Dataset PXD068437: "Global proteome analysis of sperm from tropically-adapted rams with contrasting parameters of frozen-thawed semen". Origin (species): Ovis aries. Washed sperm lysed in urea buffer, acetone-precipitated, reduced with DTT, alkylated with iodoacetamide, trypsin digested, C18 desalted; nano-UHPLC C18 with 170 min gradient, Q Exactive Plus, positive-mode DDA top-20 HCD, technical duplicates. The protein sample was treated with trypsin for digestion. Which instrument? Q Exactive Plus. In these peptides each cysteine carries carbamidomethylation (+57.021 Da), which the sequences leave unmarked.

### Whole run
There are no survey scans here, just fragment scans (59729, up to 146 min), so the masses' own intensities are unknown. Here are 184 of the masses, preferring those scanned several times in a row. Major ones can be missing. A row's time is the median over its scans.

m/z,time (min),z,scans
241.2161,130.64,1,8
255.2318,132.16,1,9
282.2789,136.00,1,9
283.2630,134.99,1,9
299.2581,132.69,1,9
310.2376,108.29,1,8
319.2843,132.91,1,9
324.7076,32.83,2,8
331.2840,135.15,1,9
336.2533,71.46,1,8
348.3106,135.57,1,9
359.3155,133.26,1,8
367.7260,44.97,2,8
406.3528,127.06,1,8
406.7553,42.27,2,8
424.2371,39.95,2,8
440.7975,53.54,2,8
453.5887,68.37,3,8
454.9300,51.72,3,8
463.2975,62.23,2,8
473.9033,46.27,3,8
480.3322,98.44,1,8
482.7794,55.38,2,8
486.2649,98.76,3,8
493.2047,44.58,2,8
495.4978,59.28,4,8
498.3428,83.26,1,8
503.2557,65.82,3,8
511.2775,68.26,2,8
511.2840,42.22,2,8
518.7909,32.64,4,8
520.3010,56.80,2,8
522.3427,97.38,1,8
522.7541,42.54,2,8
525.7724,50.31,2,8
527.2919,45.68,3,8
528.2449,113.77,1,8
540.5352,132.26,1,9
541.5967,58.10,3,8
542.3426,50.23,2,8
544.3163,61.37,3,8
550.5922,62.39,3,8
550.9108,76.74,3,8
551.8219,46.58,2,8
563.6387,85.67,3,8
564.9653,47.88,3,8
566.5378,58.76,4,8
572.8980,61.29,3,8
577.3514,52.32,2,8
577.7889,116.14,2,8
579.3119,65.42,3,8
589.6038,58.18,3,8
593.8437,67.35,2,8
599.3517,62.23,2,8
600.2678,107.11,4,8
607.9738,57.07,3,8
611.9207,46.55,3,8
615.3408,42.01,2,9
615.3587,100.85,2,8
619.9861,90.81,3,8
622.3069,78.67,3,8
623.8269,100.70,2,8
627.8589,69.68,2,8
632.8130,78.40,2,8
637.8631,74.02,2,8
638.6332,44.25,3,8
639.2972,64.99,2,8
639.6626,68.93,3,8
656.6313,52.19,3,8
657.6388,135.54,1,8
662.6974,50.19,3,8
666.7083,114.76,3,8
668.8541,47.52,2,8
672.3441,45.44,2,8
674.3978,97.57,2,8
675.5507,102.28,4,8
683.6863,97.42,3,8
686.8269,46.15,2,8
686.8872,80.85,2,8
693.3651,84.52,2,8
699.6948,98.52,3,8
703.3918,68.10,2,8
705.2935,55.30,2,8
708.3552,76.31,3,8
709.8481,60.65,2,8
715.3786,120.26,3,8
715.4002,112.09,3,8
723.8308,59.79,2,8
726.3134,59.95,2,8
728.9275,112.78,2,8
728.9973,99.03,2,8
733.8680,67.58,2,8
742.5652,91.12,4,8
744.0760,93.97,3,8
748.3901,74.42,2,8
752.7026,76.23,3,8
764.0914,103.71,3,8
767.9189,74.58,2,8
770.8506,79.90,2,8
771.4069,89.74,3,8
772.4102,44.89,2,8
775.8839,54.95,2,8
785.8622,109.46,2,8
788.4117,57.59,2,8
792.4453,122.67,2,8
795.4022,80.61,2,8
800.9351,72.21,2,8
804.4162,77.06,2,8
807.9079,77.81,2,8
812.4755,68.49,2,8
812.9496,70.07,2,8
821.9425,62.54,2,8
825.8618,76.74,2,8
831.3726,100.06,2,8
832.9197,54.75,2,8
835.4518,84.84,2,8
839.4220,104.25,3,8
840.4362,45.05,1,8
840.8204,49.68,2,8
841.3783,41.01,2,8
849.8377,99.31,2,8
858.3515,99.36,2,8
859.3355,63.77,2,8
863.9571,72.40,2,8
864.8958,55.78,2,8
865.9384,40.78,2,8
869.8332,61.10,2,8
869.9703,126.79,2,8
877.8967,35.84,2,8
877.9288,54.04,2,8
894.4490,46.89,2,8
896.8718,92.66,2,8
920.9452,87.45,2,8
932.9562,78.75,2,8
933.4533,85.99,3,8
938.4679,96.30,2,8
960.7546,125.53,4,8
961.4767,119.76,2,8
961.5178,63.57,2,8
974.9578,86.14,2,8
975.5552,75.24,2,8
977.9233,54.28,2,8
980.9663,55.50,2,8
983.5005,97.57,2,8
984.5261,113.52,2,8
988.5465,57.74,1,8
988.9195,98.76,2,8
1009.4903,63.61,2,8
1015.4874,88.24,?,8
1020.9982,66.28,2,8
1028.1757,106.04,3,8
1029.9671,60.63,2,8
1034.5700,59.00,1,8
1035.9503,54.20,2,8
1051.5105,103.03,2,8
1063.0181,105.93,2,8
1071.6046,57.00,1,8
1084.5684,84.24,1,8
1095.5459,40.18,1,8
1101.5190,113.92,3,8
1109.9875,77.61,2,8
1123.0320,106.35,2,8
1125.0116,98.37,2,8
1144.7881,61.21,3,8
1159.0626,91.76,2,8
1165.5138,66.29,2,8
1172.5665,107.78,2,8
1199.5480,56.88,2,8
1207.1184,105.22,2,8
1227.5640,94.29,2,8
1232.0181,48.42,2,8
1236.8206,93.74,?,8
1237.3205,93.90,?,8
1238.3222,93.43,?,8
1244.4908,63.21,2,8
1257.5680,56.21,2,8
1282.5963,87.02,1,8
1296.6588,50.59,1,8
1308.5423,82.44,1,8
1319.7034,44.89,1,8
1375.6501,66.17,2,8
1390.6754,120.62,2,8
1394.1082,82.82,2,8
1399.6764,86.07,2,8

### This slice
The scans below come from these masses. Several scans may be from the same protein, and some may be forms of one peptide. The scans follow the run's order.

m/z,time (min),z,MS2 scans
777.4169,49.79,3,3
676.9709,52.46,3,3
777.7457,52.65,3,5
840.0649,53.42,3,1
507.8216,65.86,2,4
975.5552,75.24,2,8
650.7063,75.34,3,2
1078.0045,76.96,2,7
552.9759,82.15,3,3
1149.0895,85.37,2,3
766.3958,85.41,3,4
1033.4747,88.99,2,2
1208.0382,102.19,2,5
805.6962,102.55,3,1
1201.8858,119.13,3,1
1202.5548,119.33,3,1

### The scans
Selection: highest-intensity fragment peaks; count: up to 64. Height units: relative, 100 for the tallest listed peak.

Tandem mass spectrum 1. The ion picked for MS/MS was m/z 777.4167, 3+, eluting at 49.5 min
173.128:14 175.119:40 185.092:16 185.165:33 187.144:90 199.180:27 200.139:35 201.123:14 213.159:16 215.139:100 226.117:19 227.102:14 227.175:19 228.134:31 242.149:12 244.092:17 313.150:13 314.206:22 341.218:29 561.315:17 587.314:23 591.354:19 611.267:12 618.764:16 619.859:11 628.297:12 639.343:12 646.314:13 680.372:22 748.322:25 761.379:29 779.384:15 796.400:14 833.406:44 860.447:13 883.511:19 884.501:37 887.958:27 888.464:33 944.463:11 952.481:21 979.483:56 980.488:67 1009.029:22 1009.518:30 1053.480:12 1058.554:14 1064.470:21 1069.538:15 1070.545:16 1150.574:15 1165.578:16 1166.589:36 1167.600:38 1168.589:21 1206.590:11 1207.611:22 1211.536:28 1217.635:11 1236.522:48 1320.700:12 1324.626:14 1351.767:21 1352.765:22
Fragment annotation: 215.139 [b2+]; 187.144 [a2+]; 200.139 [y2-H2O+]; 888.464 [y17++ isotope]; 761.379 [y8+]; 887.958 [y17++]; 587.314 [y6+]; 314.206 [b3+]; 1009.029 [y19++]; 952.481 [y18++]; 1058.554 [y20++]; 201.123 [y2-NH3+]; 313.150 [internal PTN]; 860.447 [y9+]
Putative peptide: TLVLEGDQTRPFIVSSPTNGAK
Match confidence: 0.90
From: Beta-mannosidase (JEQ12_017242, A0A836AE47)
Likely also present: NLLFNDNTECLAK [z=2] - 228.134 [b2+]; 341.218 [b3+]; 1064.470 [y9+]; 1211.536 [y10+]; 1324.626 [y11+]

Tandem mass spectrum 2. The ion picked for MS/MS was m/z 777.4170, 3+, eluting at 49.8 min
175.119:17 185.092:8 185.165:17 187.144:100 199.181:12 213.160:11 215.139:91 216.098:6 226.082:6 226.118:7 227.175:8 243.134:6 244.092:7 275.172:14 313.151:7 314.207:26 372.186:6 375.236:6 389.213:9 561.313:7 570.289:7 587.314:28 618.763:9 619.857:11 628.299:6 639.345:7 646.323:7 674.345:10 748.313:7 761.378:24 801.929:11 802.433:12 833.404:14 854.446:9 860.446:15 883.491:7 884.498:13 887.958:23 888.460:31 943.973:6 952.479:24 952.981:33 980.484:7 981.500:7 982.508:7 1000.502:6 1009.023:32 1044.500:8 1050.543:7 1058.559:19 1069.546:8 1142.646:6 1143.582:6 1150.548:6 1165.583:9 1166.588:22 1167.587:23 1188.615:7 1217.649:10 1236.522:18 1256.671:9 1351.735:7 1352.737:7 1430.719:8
The same precursor as scan 1 and at about the same time. Recurring here: scan 1's b3+, y6+, y8+, y9+, y17++, y18++, y19++ and y20++.
Fragment annotation: 187.144 [a2+]; 215.139 [b2+]; 952.981 [y18++ isotope]; 1009.023 [y19++]; 888.460 [y17++ isotope]; 587.314 [y6+]; 314.207 [b3+]; 761.378 [y8+]; 952.479 [y18++]; 887.958 [y17++]; 1058.559 [y20++]; 185.165 [internal LV-CO]; 860.446 [y9+]; 275.172 [y3+]; 802.433 [y15++ isotope]; 801.929 [y15++]; 213.160 [internal LV]; 674.345 [y7+]; 1217.649 [y12+]; 389.213 [y4+]; 185.092 [internal SP]; 244.092 [internal DQ]; 313.151 [internal PTN]; 570.289 [y6-NH3+]; 216.098 [internal TN]; 943.973 [y18-NH3++]; 372.186 [y4-NH3+]; 1000.502 [y19-NH3++]; 243.134 [internal LE]
Putative peptide: TLVLEGDQTRPFIVSSPTNGAK
Match confidence: 0.99
From: Beta-mannosidase (JEQ12_017242, A0A836AE47)

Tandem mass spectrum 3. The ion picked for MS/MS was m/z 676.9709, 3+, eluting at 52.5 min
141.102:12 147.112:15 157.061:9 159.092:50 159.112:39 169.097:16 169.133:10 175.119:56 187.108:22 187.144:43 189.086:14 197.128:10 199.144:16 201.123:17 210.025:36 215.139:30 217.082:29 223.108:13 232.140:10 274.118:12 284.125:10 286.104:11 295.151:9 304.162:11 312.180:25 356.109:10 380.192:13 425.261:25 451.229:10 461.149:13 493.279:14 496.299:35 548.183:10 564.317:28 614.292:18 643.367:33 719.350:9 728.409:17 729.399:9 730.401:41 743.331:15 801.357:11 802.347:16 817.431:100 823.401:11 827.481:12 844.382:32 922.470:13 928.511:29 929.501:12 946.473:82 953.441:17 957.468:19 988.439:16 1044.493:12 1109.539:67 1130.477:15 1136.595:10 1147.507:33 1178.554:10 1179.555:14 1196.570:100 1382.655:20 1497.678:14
Fragment annotation: 1196.570 [y10+]; 817.431 [y7+]; 946.473 [y8+]; 1109.539 [y9+]; 175.119 [y1+]; 159.092 [imm(W)]; 730.401 [y6+]; 159.112 [a2+]; 496.299 [y4+]; 643.367 [y5+]; 217.082 [internal SE]; 425.261 [y3+]; 312.180 [y2+]; 187.108 [b2+]; 1382.655 [y11+]; 169.097 [b2-H2O+]; 1497.678 [y12+]; 189.086 [internal SE-CO]; 1179.555 [y10-H2O+ isotope]; 461.149 [internal SEED]; 274.118 [internal WS]; 1178.554 [y10-H2O+]; 295.151 [y2-NH3+]
Putative peptide: VSSEEDWSYESSFALHR
Match confidence: 0.99
From: Beta-mannosidase (JEQ12_017242, A0A836AE47)

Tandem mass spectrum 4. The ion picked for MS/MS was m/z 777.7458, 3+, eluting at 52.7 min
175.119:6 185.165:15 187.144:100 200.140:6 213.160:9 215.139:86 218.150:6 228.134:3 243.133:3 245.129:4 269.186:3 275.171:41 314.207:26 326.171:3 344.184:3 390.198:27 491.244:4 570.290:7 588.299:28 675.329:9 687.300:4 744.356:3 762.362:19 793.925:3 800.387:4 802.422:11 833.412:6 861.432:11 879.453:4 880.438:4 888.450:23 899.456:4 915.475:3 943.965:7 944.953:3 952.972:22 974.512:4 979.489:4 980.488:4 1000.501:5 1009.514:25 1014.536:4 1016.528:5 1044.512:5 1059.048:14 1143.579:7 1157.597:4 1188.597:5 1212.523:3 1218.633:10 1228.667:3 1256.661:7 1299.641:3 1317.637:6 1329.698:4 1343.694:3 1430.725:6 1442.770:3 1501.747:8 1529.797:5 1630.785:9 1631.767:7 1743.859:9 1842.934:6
Against scan 2, the neutral mass is about 0.99 Da heavier. Shared peaks include scan 2's b2+, b3+ and y3+. Shifted by that mass: scan 2's y4+ to 390.198, y6+ to 588.299, y7+ to 675.329, y8+ to 762.362, y9+ to 861.432.
Fragment annotation: 187.144 [a2+]; 215.139 [b2+]; 275.171 [y3+]; 588.299 [y6+]; 390.198 [y4+]; 314.207 [b3+]; 1009.514 [y19++]; 888.450 [y17++]; 952.972 [y18++]; 762.362 [y8+]; 185.165 [internal LV-CO]; 1059.048 [y20++]; 861.432 [y9+]; 802.422 [y15++]; 1218.633 [y12+]; 213.160 [internal LV]; 675.329 [y7+]; 943.965 [y18-H2O++]; 570.290 [y6-H2O+]; 200.140 [y2-H2O+]; 218.150 [y2+]; 1000.501 [y19-H2O++]; 491.244 [y5+]; 974.512 [y10+]; 245.129 [internal PF]; 243.133 [internal LE]; 744.356 [y8-H2O+]
Putative peptide: TLVLEGDQTRPFIVSSPTN(+0.98)GAK
Match confidence: 0.99
From: Beta-mannosidase (JEQ12_017242, A0A836AE47)

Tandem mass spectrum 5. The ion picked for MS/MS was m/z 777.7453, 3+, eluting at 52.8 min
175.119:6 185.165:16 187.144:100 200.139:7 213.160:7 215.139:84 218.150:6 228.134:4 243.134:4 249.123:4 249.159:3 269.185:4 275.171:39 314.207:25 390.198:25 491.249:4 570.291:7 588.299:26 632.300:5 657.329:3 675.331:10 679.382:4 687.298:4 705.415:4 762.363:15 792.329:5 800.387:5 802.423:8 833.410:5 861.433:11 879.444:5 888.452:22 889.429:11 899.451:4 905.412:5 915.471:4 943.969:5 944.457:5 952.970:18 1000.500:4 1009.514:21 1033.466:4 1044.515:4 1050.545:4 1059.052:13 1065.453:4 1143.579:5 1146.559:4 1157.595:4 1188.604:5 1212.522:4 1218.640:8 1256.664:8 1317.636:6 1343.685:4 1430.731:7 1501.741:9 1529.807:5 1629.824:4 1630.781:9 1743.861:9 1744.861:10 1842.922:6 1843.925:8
Same precursor as scan 4 and at about the same time. Recurring here: scan 4's y8+, y9+, y12+, y15++, y17++, y18++, y19++ and y20++.
Fragment annotation: 187.144 [a2+]; 215.139 [b2+]; 275.171 [y3+]; 588.299 [y6+]; 390.198 [y4+]; 314.207 [b3+]; 888.452 [y17++]; 1009.514 [y19++]; 952.970 [y18++]; 185.165 [internal LV-CO]; 762.363 [y8+]; 1059.052 [y20++]; 861.433 [y9+]; 675.331 [y7+]; 1218.640 [y12+]; 802.423 [y15++]; 213.160 [internal LV]; 200.139 [y2-H2O+]; 570.291 [y6-H2O+]; 218.150 [y2+]; 944.457 [y18-NH3++]; 943.969 [y18-H2O++]; 879.444 [y17-H2O++]; 491.249 [y5+]; 243.134 [internal LE]; 1000.500 [y19-H2O++]
Putative peptide: TLVLEGDQTRPFIVSSPTN(+0.98)GAK
Match confidence: 0.99
From: Beta-mannosidase (JEQ12_017242, A0A836AE47)

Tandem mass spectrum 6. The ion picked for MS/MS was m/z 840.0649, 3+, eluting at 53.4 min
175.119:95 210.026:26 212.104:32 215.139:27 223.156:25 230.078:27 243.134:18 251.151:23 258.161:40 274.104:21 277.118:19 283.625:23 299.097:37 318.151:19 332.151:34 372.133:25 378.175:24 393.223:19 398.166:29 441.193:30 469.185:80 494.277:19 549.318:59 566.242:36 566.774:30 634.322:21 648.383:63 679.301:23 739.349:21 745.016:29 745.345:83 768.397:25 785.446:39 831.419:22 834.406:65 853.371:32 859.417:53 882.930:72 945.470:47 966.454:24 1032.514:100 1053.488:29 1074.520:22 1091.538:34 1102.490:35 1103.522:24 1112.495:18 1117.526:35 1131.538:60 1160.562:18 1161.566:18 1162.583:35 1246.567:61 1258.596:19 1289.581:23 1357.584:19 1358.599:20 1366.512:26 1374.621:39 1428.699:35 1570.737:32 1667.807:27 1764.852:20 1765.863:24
Fragment annotation: 175.119 [y1+]; 469.185 [internal PPNC]; 882.930 [y15++]; 834.406 [y14++]; 648.383 [y5+]; 1246.567 [y10+]; 1131.538 [y9+]; 549.318 [y4+]; 945.470 [y7+]; 258.161 [a2+]; 785.446 [y6+]; 1374.621 [y11+]; 566.242 [internal PPNCP]; 1570.737 [y13+]; 745.016 [y19+++]; 1667.807 [y14+]; 372.133 [internal PNC]; 1765.863 [y15+ isotope]; 679.301 [y11-NH3++]; 1074.520 [y8+]; 634.322 [internal PPPVQD]; 1764.852 [y15+]; 1358.599 [y11-NH3+ isotope]; 1357.584 [y11-NH3+]; 393.223 [y6++]
Putative peptide: WVPPNCPPPVQDGECHVNFIR
Match confidence: 0.99
From: Beta-mannosidase (JEQ12_017242, A0A836AE47)

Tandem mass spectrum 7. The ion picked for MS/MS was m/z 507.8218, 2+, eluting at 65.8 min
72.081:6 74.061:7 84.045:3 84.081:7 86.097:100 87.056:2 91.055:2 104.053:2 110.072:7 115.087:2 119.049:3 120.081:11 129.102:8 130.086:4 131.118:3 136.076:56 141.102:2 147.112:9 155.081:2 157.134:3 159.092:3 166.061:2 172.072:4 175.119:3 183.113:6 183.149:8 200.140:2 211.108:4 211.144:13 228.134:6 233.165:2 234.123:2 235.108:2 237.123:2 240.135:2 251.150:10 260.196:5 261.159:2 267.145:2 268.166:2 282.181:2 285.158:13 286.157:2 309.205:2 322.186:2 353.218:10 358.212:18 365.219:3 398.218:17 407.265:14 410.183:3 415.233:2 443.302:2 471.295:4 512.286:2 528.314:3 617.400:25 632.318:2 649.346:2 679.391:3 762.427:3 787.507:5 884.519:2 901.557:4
Fragment annotation: 86.097 [imm(L/I)]; 617.400 [y5+]; 358.212 [internal PIF]; 407.265 [y3+]; 211.144 [internal LP]; 285.158 [b3+]; 120.081 [imm(F)]; 147.112 [y1+]; 183.149 [internal LP-CO]; 129.102 [y1-H2O+]; 84.081 [imm(K-NH3)]; 228.134 [b2+]; 787.507 [y7+]; 260.196 [y2+]; 130.086 [y1-NH3+]; 901.557 [y8+]; 172.072 [internal NG]; 211.108 [b2-NH3+]; 471.295 [internal LPIF]; 200.140 [a2+]; 268.166 [internal GLP]; 309.205 [y5++]; 267.145 [b3-H2O+]; 87.056 [imm(N)]; 233.165 [internal IF-CO]; 884.519 [y8-NH3+]; 261.159 [internal IF]
Putative peptide: INGLPIFLK
Match confidence: 0.99
From: Beta-mannosidase (JEQ12_017242, A0A836AE47)

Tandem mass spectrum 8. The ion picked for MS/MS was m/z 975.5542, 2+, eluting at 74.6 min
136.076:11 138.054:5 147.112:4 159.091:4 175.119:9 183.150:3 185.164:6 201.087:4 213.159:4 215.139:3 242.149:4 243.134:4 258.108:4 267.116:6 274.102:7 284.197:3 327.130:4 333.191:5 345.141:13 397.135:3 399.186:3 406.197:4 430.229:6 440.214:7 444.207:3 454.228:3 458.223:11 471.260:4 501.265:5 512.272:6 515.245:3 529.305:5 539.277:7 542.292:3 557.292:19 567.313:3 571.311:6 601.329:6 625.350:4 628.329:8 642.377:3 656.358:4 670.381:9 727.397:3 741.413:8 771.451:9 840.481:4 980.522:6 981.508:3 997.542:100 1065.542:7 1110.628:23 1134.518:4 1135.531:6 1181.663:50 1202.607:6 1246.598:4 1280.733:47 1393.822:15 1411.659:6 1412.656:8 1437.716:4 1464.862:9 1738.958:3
Fragment annotation: 997.542 [y8+]; 1181.663 [y10+]; 1280.733 [y11+]; 1110.628 [y9+]; 557.292 [b6+]; 1393.822 [y12+]; 345.141 [internal SGEA]; 771.451 [y6+]; 670.381 [b7+]; 175.119 [y1+]; 1464.862 [y13+]; 539.277 [b6-H2O+]; 274.102 [internal SGE]; 980.522 [y8-NH3+]; 185.164 [a2+]; 243.134 [internal EL]; 258.108 [internal GEA]; 213.159 [b2+]; 201.087 [internal EA]; 242.149 [internal IQ]; 840.481 [b9+]; 454.228 [internal PELN]; 215.139 [internal EL-CO]; 284.197 [internal AIV]; 567.313 [internal PELNI]
Putative peptide: LVSGEAIVAIPELNIQQR
Match confidence: 0.99
From: Beta-mannosidase (JEQ12_017242, A0A836AE47)

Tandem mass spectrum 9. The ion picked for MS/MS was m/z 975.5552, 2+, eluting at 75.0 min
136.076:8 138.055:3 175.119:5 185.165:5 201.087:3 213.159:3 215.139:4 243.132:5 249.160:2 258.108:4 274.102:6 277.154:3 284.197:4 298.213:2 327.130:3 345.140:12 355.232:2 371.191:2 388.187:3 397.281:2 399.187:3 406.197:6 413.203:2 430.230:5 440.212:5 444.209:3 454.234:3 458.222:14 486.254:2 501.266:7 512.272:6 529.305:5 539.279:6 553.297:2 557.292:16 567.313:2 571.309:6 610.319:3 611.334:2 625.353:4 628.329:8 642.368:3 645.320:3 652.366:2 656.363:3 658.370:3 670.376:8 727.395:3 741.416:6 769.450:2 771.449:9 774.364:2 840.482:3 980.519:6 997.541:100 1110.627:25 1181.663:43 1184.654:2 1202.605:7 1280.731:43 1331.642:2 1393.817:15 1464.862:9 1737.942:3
The same precursor as scan 8 and at about the same time. Shared peaks include scan 8's y1+, y6+, y8+, y9+, y10+, y11+, y12+ and y13+.
Fragment annotation: 997.541 [y8+]; 1181.663 [y10+]; 1280.731 [y11+]; 1110.627 [y9+]; 557.292 [b6+]; 1393.817 [y12+]; 345.140 [internal SGEA]; 771.449 [y6+]; 1464.862 [y13+]; 670.376 [b7+]; 274.102 [internal SGE]; 980.519 [y8-NH3+]; 539.279 [b6-H2O+]; 243.132 [internal EL]; 185.165 [a2+]; 175.119 [y1+]; 284.197 [internal AIV]; 258.108 [internal GEA]; 215.139 [internal EL-CO]; 213.159 [b2+]; 1737.942 [y16+]; 201.087 [internal EA]; 840.482 [b9+]; 658.370 [y5+]; 652.366 [b7-H2O+]; 355.232 [internal AIVA]; 769.450 [b8+]; 567.313 [internal PELNI]; 397.281 [internal IVAI]; 486.254 [b5+]; 371.191 [internal GEAI]
Putative peptide: LVSGEAIVAIPELNIQQR
Match confidence: 0.99
From: Beta-mannosidase (JEQ12_017242, A0A836AE47)

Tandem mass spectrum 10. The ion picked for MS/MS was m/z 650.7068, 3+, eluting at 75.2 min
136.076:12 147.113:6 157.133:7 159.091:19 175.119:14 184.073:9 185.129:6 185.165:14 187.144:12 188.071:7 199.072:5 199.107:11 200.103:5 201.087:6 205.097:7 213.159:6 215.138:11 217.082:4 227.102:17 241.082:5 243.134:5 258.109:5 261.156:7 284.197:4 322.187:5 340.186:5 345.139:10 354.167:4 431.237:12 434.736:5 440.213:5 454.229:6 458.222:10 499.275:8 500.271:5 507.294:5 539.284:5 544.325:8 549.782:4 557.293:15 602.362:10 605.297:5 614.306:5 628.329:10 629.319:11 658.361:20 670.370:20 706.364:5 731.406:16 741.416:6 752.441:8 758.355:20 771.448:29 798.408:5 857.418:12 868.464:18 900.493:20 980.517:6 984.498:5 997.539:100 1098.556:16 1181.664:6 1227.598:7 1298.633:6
Same neutral mass as scan 9, at another charge and at about the same time. The peaks in common include scan 9's b2+, b6+, b7+, y1+, y5+, y6+, y8+ and y10+.
Fragment annotation: 997.539 [y8+]; 771.448 [y6+]; 658.361 [y5+]; 900.493 [y7+]; 670.370 [b7+]; 227.102 [internal PE]; 557.293 [b6+]; 185.165 [a2+]; 175.119 [y1+]; 431.237 [y3+]; 215.138 [internal EL-CO]; 199.107 [internal PE-CO]; 345.139 [internal SGEA]; 499.275 [y8++]; 544.325 [y4+]; 157.133 [internal AI-CO]; 213.159 [b2+]; 1181.664 [y10+]; 185.129 [internal AI]; 454.229 [internal PELN]; 980.517 [y8-NH3+]; 201.087 [internal EA]; 258.109 [internal GEA]; 243.134 [internal EL]; 539.284 [b6-H2O+]; 340.186 [internal IPE]; 284.197 [internal AIV]
Putative peptide: LVSGEAIVAIPELNIQQR
Match confidence: 0.99
From: Beta-mannosidase (JEQ12_017242, A0A836AE47)
Likely also present: KEELEEVAQELAETEHENTVLR [z=4] - 500.271 [b4+]; 602.362 [y5+]; 731.406 [y6+]; 758.355 [b6+]; 868.464 [y7+]; 1098.556 [y9+]; 1227.598 [y10+]; 1298.633 [y11+]

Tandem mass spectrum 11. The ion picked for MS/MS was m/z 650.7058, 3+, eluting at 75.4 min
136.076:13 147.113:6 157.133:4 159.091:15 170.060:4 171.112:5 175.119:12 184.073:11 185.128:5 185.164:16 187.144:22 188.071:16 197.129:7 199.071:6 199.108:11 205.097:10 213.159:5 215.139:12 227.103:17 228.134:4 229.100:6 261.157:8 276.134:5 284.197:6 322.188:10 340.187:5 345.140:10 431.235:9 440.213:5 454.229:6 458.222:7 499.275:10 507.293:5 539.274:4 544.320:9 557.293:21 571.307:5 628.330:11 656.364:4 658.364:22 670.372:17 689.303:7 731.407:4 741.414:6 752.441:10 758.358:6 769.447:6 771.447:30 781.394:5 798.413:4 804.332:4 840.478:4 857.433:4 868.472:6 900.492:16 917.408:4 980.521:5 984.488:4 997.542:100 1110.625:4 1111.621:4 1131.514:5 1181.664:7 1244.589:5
The same neutral mass as scan 9, in a different charge state and at about the same time. Shared peaks include that scan's b8+, b9+, y1+, y5+, y6+, y8+, y9+ and y10+.
Fragment annotation: 997.542 [y8+]; 771.447 [y6+]; 658.364 [y5+]; 557.293 [b6+]; 227.103 [internal PE]; 670.372 [b7+]; 900.492 [y7+]; 185.164 [a2+]; 175.119 [y1+]; 199.108 [internal PE-CO]; 499.275 [y8++]; 345.140 [internal SGEA]; 544.320 [y4+]; 431.235 [y3+]; 1181.664 [y10+]; 284.197 [internal AIV]; 454.229 [internal PELN]; 769.447 [b8+]; 185.128 [internal AI]; 980.521 [y8-NH3+]; 340.187 [internal IPE]; 213.159 [b2+]; 171.112 [internal VA]; 1111.621 [y9+ isotope]; 157.133 [internal AI-CO]; 1110.625 [y9+]; 228.134 [internal LN]; 840.478 [b9+]
Putative peptide: LVSGEAIVAIPELNIQQR
Match confidence: 0.99
From: Beta-mannosidase (JEQ12_017242, A0A836AE47)

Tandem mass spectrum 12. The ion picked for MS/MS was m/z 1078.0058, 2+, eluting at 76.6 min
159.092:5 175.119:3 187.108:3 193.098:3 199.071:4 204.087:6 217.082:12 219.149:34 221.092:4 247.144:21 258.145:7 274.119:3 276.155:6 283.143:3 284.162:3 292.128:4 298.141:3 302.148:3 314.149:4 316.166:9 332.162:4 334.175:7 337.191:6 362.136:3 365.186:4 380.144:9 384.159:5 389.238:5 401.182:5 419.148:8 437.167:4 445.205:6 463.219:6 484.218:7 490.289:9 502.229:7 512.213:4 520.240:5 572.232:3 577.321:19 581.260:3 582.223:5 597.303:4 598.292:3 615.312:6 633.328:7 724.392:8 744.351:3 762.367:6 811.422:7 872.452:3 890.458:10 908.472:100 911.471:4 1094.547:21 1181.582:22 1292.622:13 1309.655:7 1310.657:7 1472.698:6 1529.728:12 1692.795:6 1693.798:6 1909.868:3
Fragment annotation: 908.472 [y8+]; 219.149 [a2+]; 1181.582 [y10+]; 247.144 [b2+]; 1094.547 [y9+]; 577.321 [y5+]; 1292.622 [y11-NH3+]; 217.082 [internal SE]; 1529.728 [y13+]; 890.458 [y8-H2O+]; 380.144 [internal SEY]; 316.166 [b3-H2O+]; 490.289 [y4+]; 724.392 [y6+]; 258.145 [y2-H2O+]; 811.422 [y7+]; 1310.657 [y11+ isotope]; 334.175 [b3+]; 633.328 [internal PSFSTL]; 1309.655 [y11+]; 445.205 [b4-H2O+]; 1693.798 [y14+ isotope]; 463.219 [b4+]; 276.155 [y2+]; 1472.698 [y12+]; 1692.795 [y14+]; 159.092 [imm(W)]; 389.238 [y3+]; 520.240 [internal PSFST]; 314.149 [internal PSF-H2O]; 512.213 [internal YGYQ]; 199.071 [internal SE-H2O]; 437.167 [internal SEYG]; 332.162 [internal PSF]; 292.128 [internal YQ]; 221.092 [internal YG]; 187.108 [internal VS]; 362.136 [internal SEY-H2O]; 193.098 [internal YG-CO]; 274.119 [internal SW]
Putative peptide: FVSEYGYQSWPSFSTLEK
Match confidence: 0.99
From: Beta-mannosidase (JEQ12_017242, A0A836AE47)

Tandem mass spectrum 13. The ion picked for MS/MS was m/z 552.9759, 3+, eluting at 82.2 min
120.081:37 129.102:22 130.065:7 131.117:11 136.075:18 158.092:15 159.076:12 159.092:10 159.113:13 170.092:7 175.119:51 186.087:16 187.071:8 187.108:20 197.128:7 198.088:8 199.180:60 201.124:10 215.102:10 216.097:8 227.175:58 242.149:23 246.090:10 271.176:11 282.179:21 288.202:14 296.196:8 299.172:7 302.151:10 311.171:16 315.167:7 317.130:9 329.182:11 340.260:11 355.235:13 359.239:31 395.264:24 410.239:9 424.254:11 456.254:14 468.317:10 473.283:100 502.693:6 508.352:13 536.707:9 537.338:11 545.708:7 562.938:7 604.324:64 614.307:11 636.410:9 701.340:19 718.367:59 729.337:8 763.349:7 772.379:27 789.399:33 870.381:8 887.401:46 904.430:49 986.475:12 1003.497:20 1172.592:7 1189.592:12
Fragment annotation: 473.283 [y4+]; 604.324 [y5+]; 199.180 [a2+]; 718.367 [y6+]; 227.175 [b2+]; 175.119 [y1+]; 904.430 [y8+]; 887.401 [y8-NH3+]; 789.399 [y7+]; 359.239 [y3+]; 772.379 [y7-NH3+]; 242.149 [internal LQ]; 187.108 [internal SV]; 1003.497 [y9+]; 701.340 [y6-NH3+]; 186.087 [internal AN]; 311.171 [internal LQS-H2O]; 158.092 [y1-NH3+]; 456.254 [y4-NH3+]; 288.202 [y2+]; 159.113 [internal SV-CO]; 355.235 [internal LLQ]; 1189.592 [y11+]; 986.475 [y9-NH3+]; 159.076 [internal DA-CO]; 537.338 [b5-H2O+]; 329.182 [internal LQS]; 271.176 [y2-NH3+]; 340.260 [b3+]; 468.317 [b4+]; 215.102 [internal VD]; 246.090 [internal NM]; 636.410 [b6-H2O+]; 317.130 [internal ANM]; 187.071 [internal DA]; 216.097 [internal QS]; 198.088 [internal QS-H2O]; 315.167 [internal QSV]; 299.172 [internal NAL]
Putative peptide: LLLQSVVDANMNALR
Match confidence: 0.99
From: Beta-mannosidase (JEQ12_017242, A0A836AE47)

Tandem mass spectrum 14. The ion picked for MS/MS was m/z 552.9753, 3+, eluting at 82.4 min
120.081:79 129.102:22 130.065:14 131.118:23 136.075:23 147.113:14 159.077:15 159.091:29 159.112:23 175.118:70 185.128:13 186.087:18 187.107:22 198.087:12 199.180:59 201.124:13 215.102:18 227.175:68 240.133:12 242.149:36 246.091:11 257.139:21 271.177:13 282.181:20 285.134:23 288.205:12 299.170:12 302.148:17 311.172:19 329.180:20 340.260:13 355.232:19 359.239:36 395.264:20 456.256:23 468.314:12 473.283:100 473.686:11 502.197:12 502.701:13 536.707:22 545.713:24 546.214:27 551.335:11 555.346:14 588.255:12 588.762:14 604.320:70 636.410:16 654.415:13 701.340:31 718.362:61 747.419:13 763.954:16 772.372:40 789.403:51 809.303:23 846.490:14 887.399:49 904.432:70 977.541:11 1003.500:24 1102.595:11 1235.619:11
Same precursor as scan 13 and at about the same time. The peaks in common include scan 13's y2+, y3+, y4+, y5+, y6+, y7+, y8+ and y9+.
Fragment annotation: 473.283 [y4+]; 904.432 [y8+]; 604.320 [y5+]; 175.118 [y1+]; 227.175 [b2+]; 718.362 [y6+]; 199.180 [a2+]; 789.403 [y7+]; 887.399 [y8-NH3+]; 772.372 [y7-NH3+]; 359.239 [y3+]; 242.149 [internal LQ]; 701.340 [y6-NH3+]; 1003.500 [y9+]; 456.256 [y4-NH3+]; 159.112 [internal SV-CO]; 187.107 [internal SV]; 329.180 [internal LQS]; 311.172 [internal LQS-H2O]; 355.232 [internal LLQ]; 215.102 [internal VD]; 186.087 [internal AN]; 636.410 [b6-H2O+]; 555.346 [b5+]; 271.177 [y2-NH3+]; 654.415 [b6+]; 340.260 [b3+]; 185.128 [internal AL]; 468.314 [b4+]; 299.170 [internal NAL]; 288.205 [y2+]; 246.091 [internal NM]
Putative peptide: LLLQSVVDANMNALR
Match confidence: 0.99
From: Beta-mannosidase (JEQ12_017242, A0A836AE47)

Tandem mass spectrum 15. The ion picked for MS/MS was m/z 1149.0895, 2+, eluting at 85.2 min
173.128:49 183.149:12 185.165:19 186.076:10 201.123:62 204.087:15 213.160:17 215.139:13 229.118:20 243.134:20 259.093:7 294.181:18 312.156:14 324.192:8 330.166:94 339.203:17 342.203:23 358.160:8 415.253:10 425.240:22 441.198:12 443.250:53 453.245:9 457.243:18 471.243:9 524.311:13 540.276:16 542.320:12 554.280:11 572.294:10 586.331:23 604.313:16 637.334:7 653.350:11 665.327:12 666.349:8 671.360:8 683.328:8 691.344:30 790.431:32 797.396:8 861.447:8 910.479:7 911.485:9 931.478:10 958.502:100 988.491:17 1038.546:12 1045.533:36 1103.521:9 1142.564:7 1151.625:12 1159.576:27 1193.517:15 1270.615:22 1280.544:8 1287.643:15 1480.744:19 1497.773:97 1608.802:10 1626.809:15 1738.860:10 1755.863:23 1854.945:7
Fragment annotation: 958.502 [y8+]; 1497.773 [y13+]; 330.166 [b3+]; 201.123 [b2+]; 443.250 [b4+]; 173.128 [a2+]; 1045.533 [y9+]; 691.344 [y5+]; 1159.576 [y10+]; 1755.863 [y15+]; 342.203 [internal VEL]; 425.240 [b4-H2O+]; 1270.615 [y11-NH3+]; 243.134 [internal EL]; 229.118 [internal VE]; 1480.744 [y13-NH3+]; 185.165 [internal LV-CO]; 457.243 [y3+]; 294.181 [y2+]; 213.160 [internal LV]; 339.203 [internal PIQ]; 604.313 [y4+]; 540.276 [internal PIQNS]; 1626.809 [y14+]; 1287.643 [y11+]; 312.156 [b3-H2O+]; 524.311 [b5-H2O+]; 215.139 [internal EL-CO]; 542.320 [b5+]; 665.327 [internal PGLSFY]; 653.350 [b6-H2O+]; 1608.802 [y14-H2O+]; 415.253 [a4+]; 471.243 [internal ELVE]; 453.245 [internal PIQN]; 861.447 [y7+]; 324.192 [internal VEL-H2O]; 358.160 [internal VEE]; 671.360 [b6+]; 259.093 [internal EE]; 637.334 [internal PIQNSP]
Putative peptide: TVELVEEPIQNSPGLSFYFK
Match confidence: 0.99
From: Beta-mannosidase (JEQ12_017242, A0A836AE47)

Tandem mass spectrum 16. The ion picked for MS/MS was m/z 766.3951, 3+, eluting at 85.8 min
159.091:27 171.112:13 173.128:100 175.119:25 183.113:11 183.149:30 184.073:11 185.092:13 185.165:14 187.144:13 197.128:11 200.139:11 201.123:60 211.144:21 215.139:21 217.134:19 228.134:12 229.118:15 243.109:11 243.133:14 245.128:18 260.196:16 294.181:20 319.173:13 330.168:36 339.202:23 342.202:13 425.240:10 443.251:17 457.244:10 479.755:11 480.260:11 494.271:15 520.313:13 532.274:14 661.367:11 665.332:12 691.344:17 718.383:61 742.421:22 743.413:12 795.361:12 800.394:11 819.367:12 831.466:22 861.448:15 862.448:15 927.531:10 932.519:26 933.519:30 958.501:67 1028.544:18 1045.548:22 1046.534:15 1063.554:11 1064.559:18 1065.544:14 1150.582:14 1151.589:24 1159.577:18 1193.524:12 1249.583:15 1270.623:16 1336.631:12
Same neutral mass as scan 15, at another charge. Recurring here: that scan's b3+, b4+, y2+, y3+, y5+, y7+, y8+ and y10+.
Fragment annotation: 173.128 [a2+]; 958.501 [y8+]; 201.123 [b2+]; 330.168 [b3+]; 339.202 [internal PIQ]; 294.181 [y2+]; 1159.577 [y10+]; 691.344 [y5+]; 443.251 [b4+]; 862.448 [y7+ isotope]; 861.448 [y7+]; 342.202 [internal VEL]; 665.332 [internal PGLSFY]; 183.113 [b2-H2O+]; 480.260 [y8++ isotope]; 479.755 [y8++]; 425.240 [b4-H2O+]; 457.244 [y3+]
Putative peptide: TVELVEEPIQNSPGLSFYFK
Match confidence: 0.99
From: Beta-mannosidase (JEQ12_017242, A0A836AE47)

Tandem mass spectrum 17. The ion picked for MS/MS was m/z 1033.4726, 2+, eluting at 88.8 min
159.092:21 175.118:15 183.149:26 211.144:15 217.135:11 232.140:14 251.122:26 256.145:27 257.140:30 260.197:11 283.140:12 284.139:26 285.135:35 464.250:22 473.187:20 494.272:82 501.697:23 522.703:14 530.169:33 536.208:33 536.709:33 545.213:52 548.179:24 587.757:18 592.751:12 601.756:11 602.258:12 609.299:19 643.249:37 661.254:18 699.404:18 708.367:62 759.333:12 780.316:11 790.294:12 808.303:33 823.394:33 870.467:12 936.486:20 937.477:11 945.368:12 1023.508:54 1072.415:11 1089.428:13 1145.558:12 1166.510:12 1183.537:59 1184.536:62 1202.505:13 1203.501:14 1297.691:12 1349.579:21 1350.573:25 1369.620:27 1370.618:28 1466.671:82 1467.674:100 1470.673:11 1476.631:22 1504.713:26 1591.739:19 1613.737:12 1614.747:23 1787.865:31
Fragment annotation: 1787.865 [y14+]; 251.122 [a2+]; 1476.631 [y11+]; 159.092 [imm(W)]; 260.197 [y2+]
Putative peptide: MFTPIYDNYMETWNLK
Match confidence: 0.30
From: Beta-mannosidase (JEQ12_017242, A0A836AE47), if the peptide is right

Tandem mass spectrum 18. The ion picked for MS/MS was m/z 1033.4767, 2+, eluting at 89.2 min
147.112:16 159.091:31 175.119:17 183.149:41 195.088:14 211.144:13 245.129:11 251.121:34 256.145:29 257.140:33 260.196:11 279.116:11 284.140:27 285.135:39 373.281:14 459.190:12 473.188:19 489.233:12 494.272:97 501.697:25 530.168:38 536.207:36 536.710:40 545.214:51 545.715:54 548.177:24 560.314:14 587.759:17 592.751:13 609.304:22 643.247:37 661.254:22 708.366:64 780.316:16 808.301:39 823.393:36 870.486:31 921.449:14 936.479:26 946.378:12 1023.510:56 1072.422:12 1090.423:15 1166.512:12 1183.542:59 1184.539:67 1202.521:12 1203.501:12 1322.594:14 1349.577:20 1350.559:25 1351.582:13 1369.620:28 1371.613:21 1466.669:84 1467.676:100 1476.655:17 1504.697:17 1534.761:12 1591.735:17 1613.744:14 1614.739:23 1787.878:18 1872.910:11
Fragment annotation: 251.121 [a2+]; 159.091 [imm(W)]; 1476.655 [y11+]; 147.112 [y1+]; 560.314 [y4+]; 921.449 [y7+]; 260.196 [y2+]; 279.116 [b2+]
Putative peptide: MFTPIYDNYMETWNLK
Match confidence: 0.70
From: Beta-mannosidase (JEQ12_017242, A0A836AE47), if the peptide is right

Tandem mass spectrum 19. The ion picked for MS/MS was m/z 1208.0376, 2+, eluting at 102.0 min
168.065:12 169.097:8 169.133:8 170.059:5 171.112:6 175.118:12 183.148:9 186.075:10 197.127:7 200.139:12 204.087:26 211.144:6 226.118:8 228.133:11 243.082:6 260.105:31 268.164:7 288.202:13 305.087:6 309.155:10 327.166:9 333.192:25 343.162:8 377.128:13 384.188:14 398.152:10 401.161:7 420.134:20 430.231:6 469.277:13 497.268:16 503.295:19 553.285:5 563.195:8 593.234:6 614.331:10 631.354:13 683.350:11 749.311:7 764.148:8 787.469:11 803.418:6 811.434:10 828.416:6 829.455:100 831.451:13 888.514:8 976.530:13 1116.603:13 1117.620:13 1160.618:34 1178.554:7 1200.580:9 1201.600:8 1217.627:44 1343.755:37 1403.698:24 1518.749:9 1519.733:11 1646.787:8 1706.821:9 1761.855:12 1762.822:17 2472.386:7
Fragment annotation: 829.455 [y7+]; 1217.627 [y11+]; 1160.618 [y10+]; 260.105 [b2+]; 333.192 [y2+]; 1403.698 [y12+]; 420.134 [b3+]; 503.295 [y4+]; 497.268 [internal PTQGI]; 384.188 [internal PTQG]; 631.354 [y5+]; 976.530 [y8+]; 1761.855 [y15+]; 683.350 [internal PTQGIW]; 811.434 [y7-H2O+]; 309.155 [internal PTQ-H2O]; 614.331 [y5-NH3+]; 1518.749 [y13+]; 327.166 [internal PTQ]; 171.112 [internal GI]; 243.082 [b2-NH3+]
Putative peptide: MQCSFGWDWGPSFPTQGIWK
Match confidence: 0.99
From: Beta-mannosidase (JEQ12_017242, A0A836AE47)

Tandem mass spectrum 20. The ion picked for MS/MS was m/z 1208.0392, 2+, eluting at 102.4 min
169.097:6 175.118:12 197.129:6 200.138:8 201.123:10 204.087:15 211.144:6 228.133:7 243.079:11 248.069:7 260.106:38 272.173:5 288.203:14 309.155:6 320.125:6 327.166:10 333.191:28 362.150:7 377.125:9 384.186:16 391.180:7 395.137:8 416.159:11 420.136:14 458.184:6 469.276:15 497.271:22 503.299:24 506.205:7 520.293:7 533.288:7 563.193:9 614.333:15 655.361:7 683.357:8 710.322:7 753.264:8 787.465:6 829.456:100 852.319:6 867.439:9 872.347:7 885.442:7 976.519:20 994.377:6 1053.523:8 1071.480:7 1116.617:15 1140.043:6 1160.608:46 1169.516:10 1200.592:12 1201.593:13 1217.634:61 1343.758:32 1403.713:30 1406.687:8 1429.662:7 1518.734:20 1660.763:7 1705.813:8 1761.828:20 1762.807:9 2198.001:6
The same precursor as scan 19 and at about the same time. The peaks in common include scan 19's y4+, y7+, y8+, y10+, y11+, y12+, y13+ and y15+.
Fragment annotation: 829.456 [y7+]; 1217.634 [y11+]; 1160.608 [y10+]; 260.106 [b2+]; 1403.713 [y12+]; 333.191 [y2+]; 503.299 [y4+]; 497.271 [internal PTQGI]; 1518.734 [y13+]; 1761.828 [y15+]; 976.519 [y8+]; 384.186 [internal PTQG]; 614.333 [y5-NH3+]; 420.136 [b3+]; 1201.593 [y11-NH3+ isotope]; 1200.592 [y11-NH3+]; 243.079 [b2-NH3+]; 327.166 [internal PTQ]; 377.125 [internal CSF-H2O]; 395.137 [internal CSF]; 248.069 [internal CS]; 506.205 [internal FGWD]; 309.155 [internal PTQ-H2O]
Putative peptide: MQCSFGWDWGPSFPTQGIWK
Match confidence: 0.99
From: Beta-mannosidase (JEQ12_017242, A0A836AE47)

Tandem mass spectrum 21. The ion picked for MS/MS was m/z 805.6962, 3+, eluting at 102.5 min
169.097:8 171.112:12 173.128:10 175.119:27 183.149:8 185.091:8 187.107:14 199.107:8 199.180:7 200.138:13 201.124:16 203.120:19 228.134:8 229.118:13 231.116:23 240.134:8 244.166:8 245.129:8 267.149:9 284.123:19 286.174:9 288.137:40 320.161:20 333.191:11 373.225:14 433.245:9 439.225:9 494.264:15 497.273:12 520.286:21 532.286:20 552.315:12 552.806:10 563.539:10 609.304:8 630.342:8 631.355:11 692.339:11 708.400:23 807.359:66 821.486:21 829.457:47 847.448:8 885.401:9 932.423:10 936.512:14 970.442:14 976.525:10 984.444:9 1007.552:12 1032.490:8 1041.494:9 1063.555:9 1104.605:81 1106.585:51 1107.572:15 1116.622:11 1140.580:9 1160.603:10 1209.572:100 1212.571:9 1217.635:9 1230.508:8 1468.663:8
The same neutral mass as scan 20, in a different charge state and at about the same time. Recurring here: that scan's y2+, y7+, y8+, y10+ and y11+.
Fragment annotation: 829.457 [y7+]; 532.286 [y9++]; 631.355 [y5+]; 333.191 [y2+]; 976.525 [y8+]; 1160.603 [y10+]; 1217.635 [y11+]; 1063.555 [y9+]
Putative peptide: MQCSFGWDWGPSFPTQGIWK
Match confidence: 0.90
From: Beta-mannosidase (JEQ12_017242, A0A836AE47)

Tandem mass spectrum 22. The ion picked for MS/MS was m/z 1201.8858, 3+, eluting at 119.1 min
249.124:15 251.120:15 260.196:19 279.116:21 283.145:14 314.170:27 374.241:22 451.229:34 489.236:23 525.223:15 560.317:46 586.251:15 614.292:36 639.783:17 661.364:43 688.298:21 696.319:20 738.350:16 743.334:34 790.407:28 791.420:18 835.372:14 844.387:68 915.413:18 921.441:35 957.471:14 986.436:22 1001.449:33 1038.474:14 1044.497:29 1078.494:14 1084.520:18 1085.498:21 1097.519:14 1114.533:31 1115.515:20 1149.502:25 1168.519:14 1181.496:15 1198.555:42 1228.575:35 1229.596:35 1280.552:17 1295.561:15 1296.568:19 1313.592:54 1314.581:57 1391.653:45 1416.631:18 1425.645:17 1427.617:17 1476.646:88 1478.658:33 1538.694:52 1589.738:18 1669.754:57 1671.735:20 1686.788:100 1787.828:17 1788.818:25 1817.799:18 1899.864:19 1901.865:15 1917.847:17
Fragment annotation: 1686.788 [y13+]; 1476.646 [y11+]; 1669.754 [b13+]; 1313.592 [y10+]; 1538.694 [b12+]; 560.317 [y4+]; 1391.653 [b11+]; 661.364 [y5+]; 1198.555 [y9+]; 921.441 [y7+]; 1228.575 [b10+]; 1001.449 [b8+]; 1114.533 [b9+]; 790.407 [y6+]; 314.170 [b3+]; 1788.818 [y14+ isotope]; 489.236 [internal PIYD]; 374.241 [y3+]; 279.116 [internal FM]; 696.319 [b11++]; 1296.568 [y10-NH3+]; 260.196 [y2+]; 1899.864 [b15-H2O+]; 1589.738 [y12+]; 1084.520 [y8+]; 1787.828 [y14+]; 1917.847 [b15+]; 1295.561 [y10-H2O+]; 251.120 [internal FM-CO]; 525.223 [internal NICH]; 249.124 [internal FT]; 835.372 [b13++]; 1097.519 [b9-NH3+]
Putative peptide: IEAYNICHLNYFMFTPIYDNYMETWNLK
Match confidence: 0.99
From: Beta-mannosidase (JEQ12_017242, A0A836AE47)

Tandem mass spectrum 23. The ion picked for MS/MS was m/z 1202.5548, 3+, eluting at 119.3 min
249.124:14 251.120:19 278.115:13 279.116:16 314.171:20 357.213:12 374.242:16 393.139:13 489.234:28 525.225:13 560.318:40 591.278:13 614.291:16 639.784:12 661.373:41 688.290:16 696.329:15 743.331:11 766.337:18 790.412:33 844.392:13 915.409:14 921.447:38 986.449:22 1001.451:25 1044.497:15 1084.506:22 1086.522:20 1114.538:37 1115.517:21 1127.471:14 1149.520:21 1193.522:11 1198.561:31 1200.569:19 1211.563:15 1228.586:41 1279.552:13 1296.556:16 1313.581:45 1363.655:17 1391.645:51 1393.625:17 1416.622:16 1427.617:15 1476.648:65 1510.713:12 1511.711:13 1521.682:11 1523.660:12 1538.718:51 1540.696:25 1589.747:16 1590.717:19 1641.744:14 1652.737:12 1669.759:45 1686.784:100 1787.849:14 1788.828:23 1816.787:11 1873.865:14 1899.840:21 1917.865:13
Fragment annotation: 1686.784 [y13+]; 1476.648 [y11+]; 1538.718 [b12+]; 1391.645 [b11+]; 1313.581 [y10+]; 1669.759 [b13+]; 1228.586 [b10+]; 661.373 [y5+]; 560.318 [y4+]; 921.447 [y7+]; 1114.538 [b9+]; 790.412 [y6+]; 1198.561 [y9+]; 489.234 [internal PIYD]; 1001.451 [b8+]; 1084.506 [y8+]; 1899.840 [b15-H2O+]; 314.171 [b3+]; 251.120 [internal FM-CO]; 766.337 [internal PIYDNY]; 1363.655 [a11+]; 1589.747 [y12+]; 374.242 [y3+]; 1296.556 [y10-NH3+]; 279.116 [internal FM]; 696.329 [b11++]; 1211.563 [b10-NH3+]; 249.124 [internal FT]; 1787.849 [y14+]; 591.278 [b5+]; 393.139 [internal YDN]; 1917.865 [b15+]; 1511.711 [a12+ isotope]; 278.115 [internal YN]; 525.225 [internal NICH]; 357.213 [y3-NH3+]; 1510.713 [a12+]; 1652.737 [b13-NH3+]; 1521.682 [b12-NH3+]
Putative peptide: IEAYNICHLNYFMFTPIYDNYMETWNLK via the M+2 peak
Match confidence: 0.99
From: Beta-mannosidase (JEQ12_017242, A0A836AE47)

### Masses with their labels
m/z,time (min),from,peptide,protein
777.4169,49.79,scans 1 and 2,TLVLEGDQTRPFIVSSPTNGAK,Beta-mannosidase (A0A836AE47)
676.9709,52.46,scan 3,VSSEEDWSYESSFALHR,Beta-mannosidase (A0A836AE47)
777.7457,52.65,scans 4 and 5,TLVLEGDQTRPFIVSSPTN(+0.98)GAK,Beta-mannosidase (A0A836AE47)
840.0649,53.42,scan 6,WVPPNCPPPVQDGECHVNFIR,Beta-mannosidase (A0A836AE47)
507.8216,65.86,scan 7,INGLPIFLK,Beta-mannosidase (A0A836AE47)
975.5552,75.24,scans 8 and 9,LVSGEAIVAIPELNIQQR,Beta-mannosidase (A0A836AE47)
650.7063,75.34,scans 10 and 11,LVSGEAIVAIPELNIQQR,Beta-mannosidase (A0A836AE47)
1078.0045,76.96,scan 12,FVSEYGYQSWPSFSTLEK,Beta-mannosidase (A0A836AE47)
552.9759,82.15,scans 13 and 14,LLLQSVVDANMNALR,Beta-mannosidase (A0A836AE47)
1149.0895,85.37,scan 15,TVELVEEPIQNSPGLSFYFK,Beta-mannosidase (A0A836AE47)
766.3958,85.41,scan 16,TVELVEEPIQNSPGLSFYFK,Beta-mannosidase (A0A836AE47)
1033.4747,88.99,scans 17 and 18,MFTPIYDNYMETWNLK (uncertain),"Beta-mannosidase (A0A836AE47), if the peptide is right"
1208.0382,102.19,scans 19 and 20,MQCSFGWDWGPSFPTQGIWK,Beta-mannosidase (A0A836AE47)
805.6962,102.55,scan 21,MQCSFGWDWGPSFPTQGIWK,Beta-mannosidase (A0A836AE47)
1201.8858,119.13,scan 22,IEAYNICHLNYFMFTPIYDNYMETWNLK,Beta-mannosidase (A0A836AE47)
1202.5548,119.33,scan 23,IEAYNICHLNYFMFTPIYDNYMETWNLK via the M+2 peak,Beta-mannosidase (A0A836AE47)

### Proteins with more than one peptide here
- Scans 1, 2, 3, 4, 5, 6, 7, 8, 9, 10, 11, 12, 13, 14, 15, 16, 19, 20, 21, 22 and 23: 10 peptides of Beta-mannosidase (JEQ12_017242, A0A836AE47). These scans cover residues 162-182, 184-203, 207-234, 246-263, 325-353, 374-388, 491-512 and 551-585 of its 879 residues. Scans 17 and 18 may belong here too.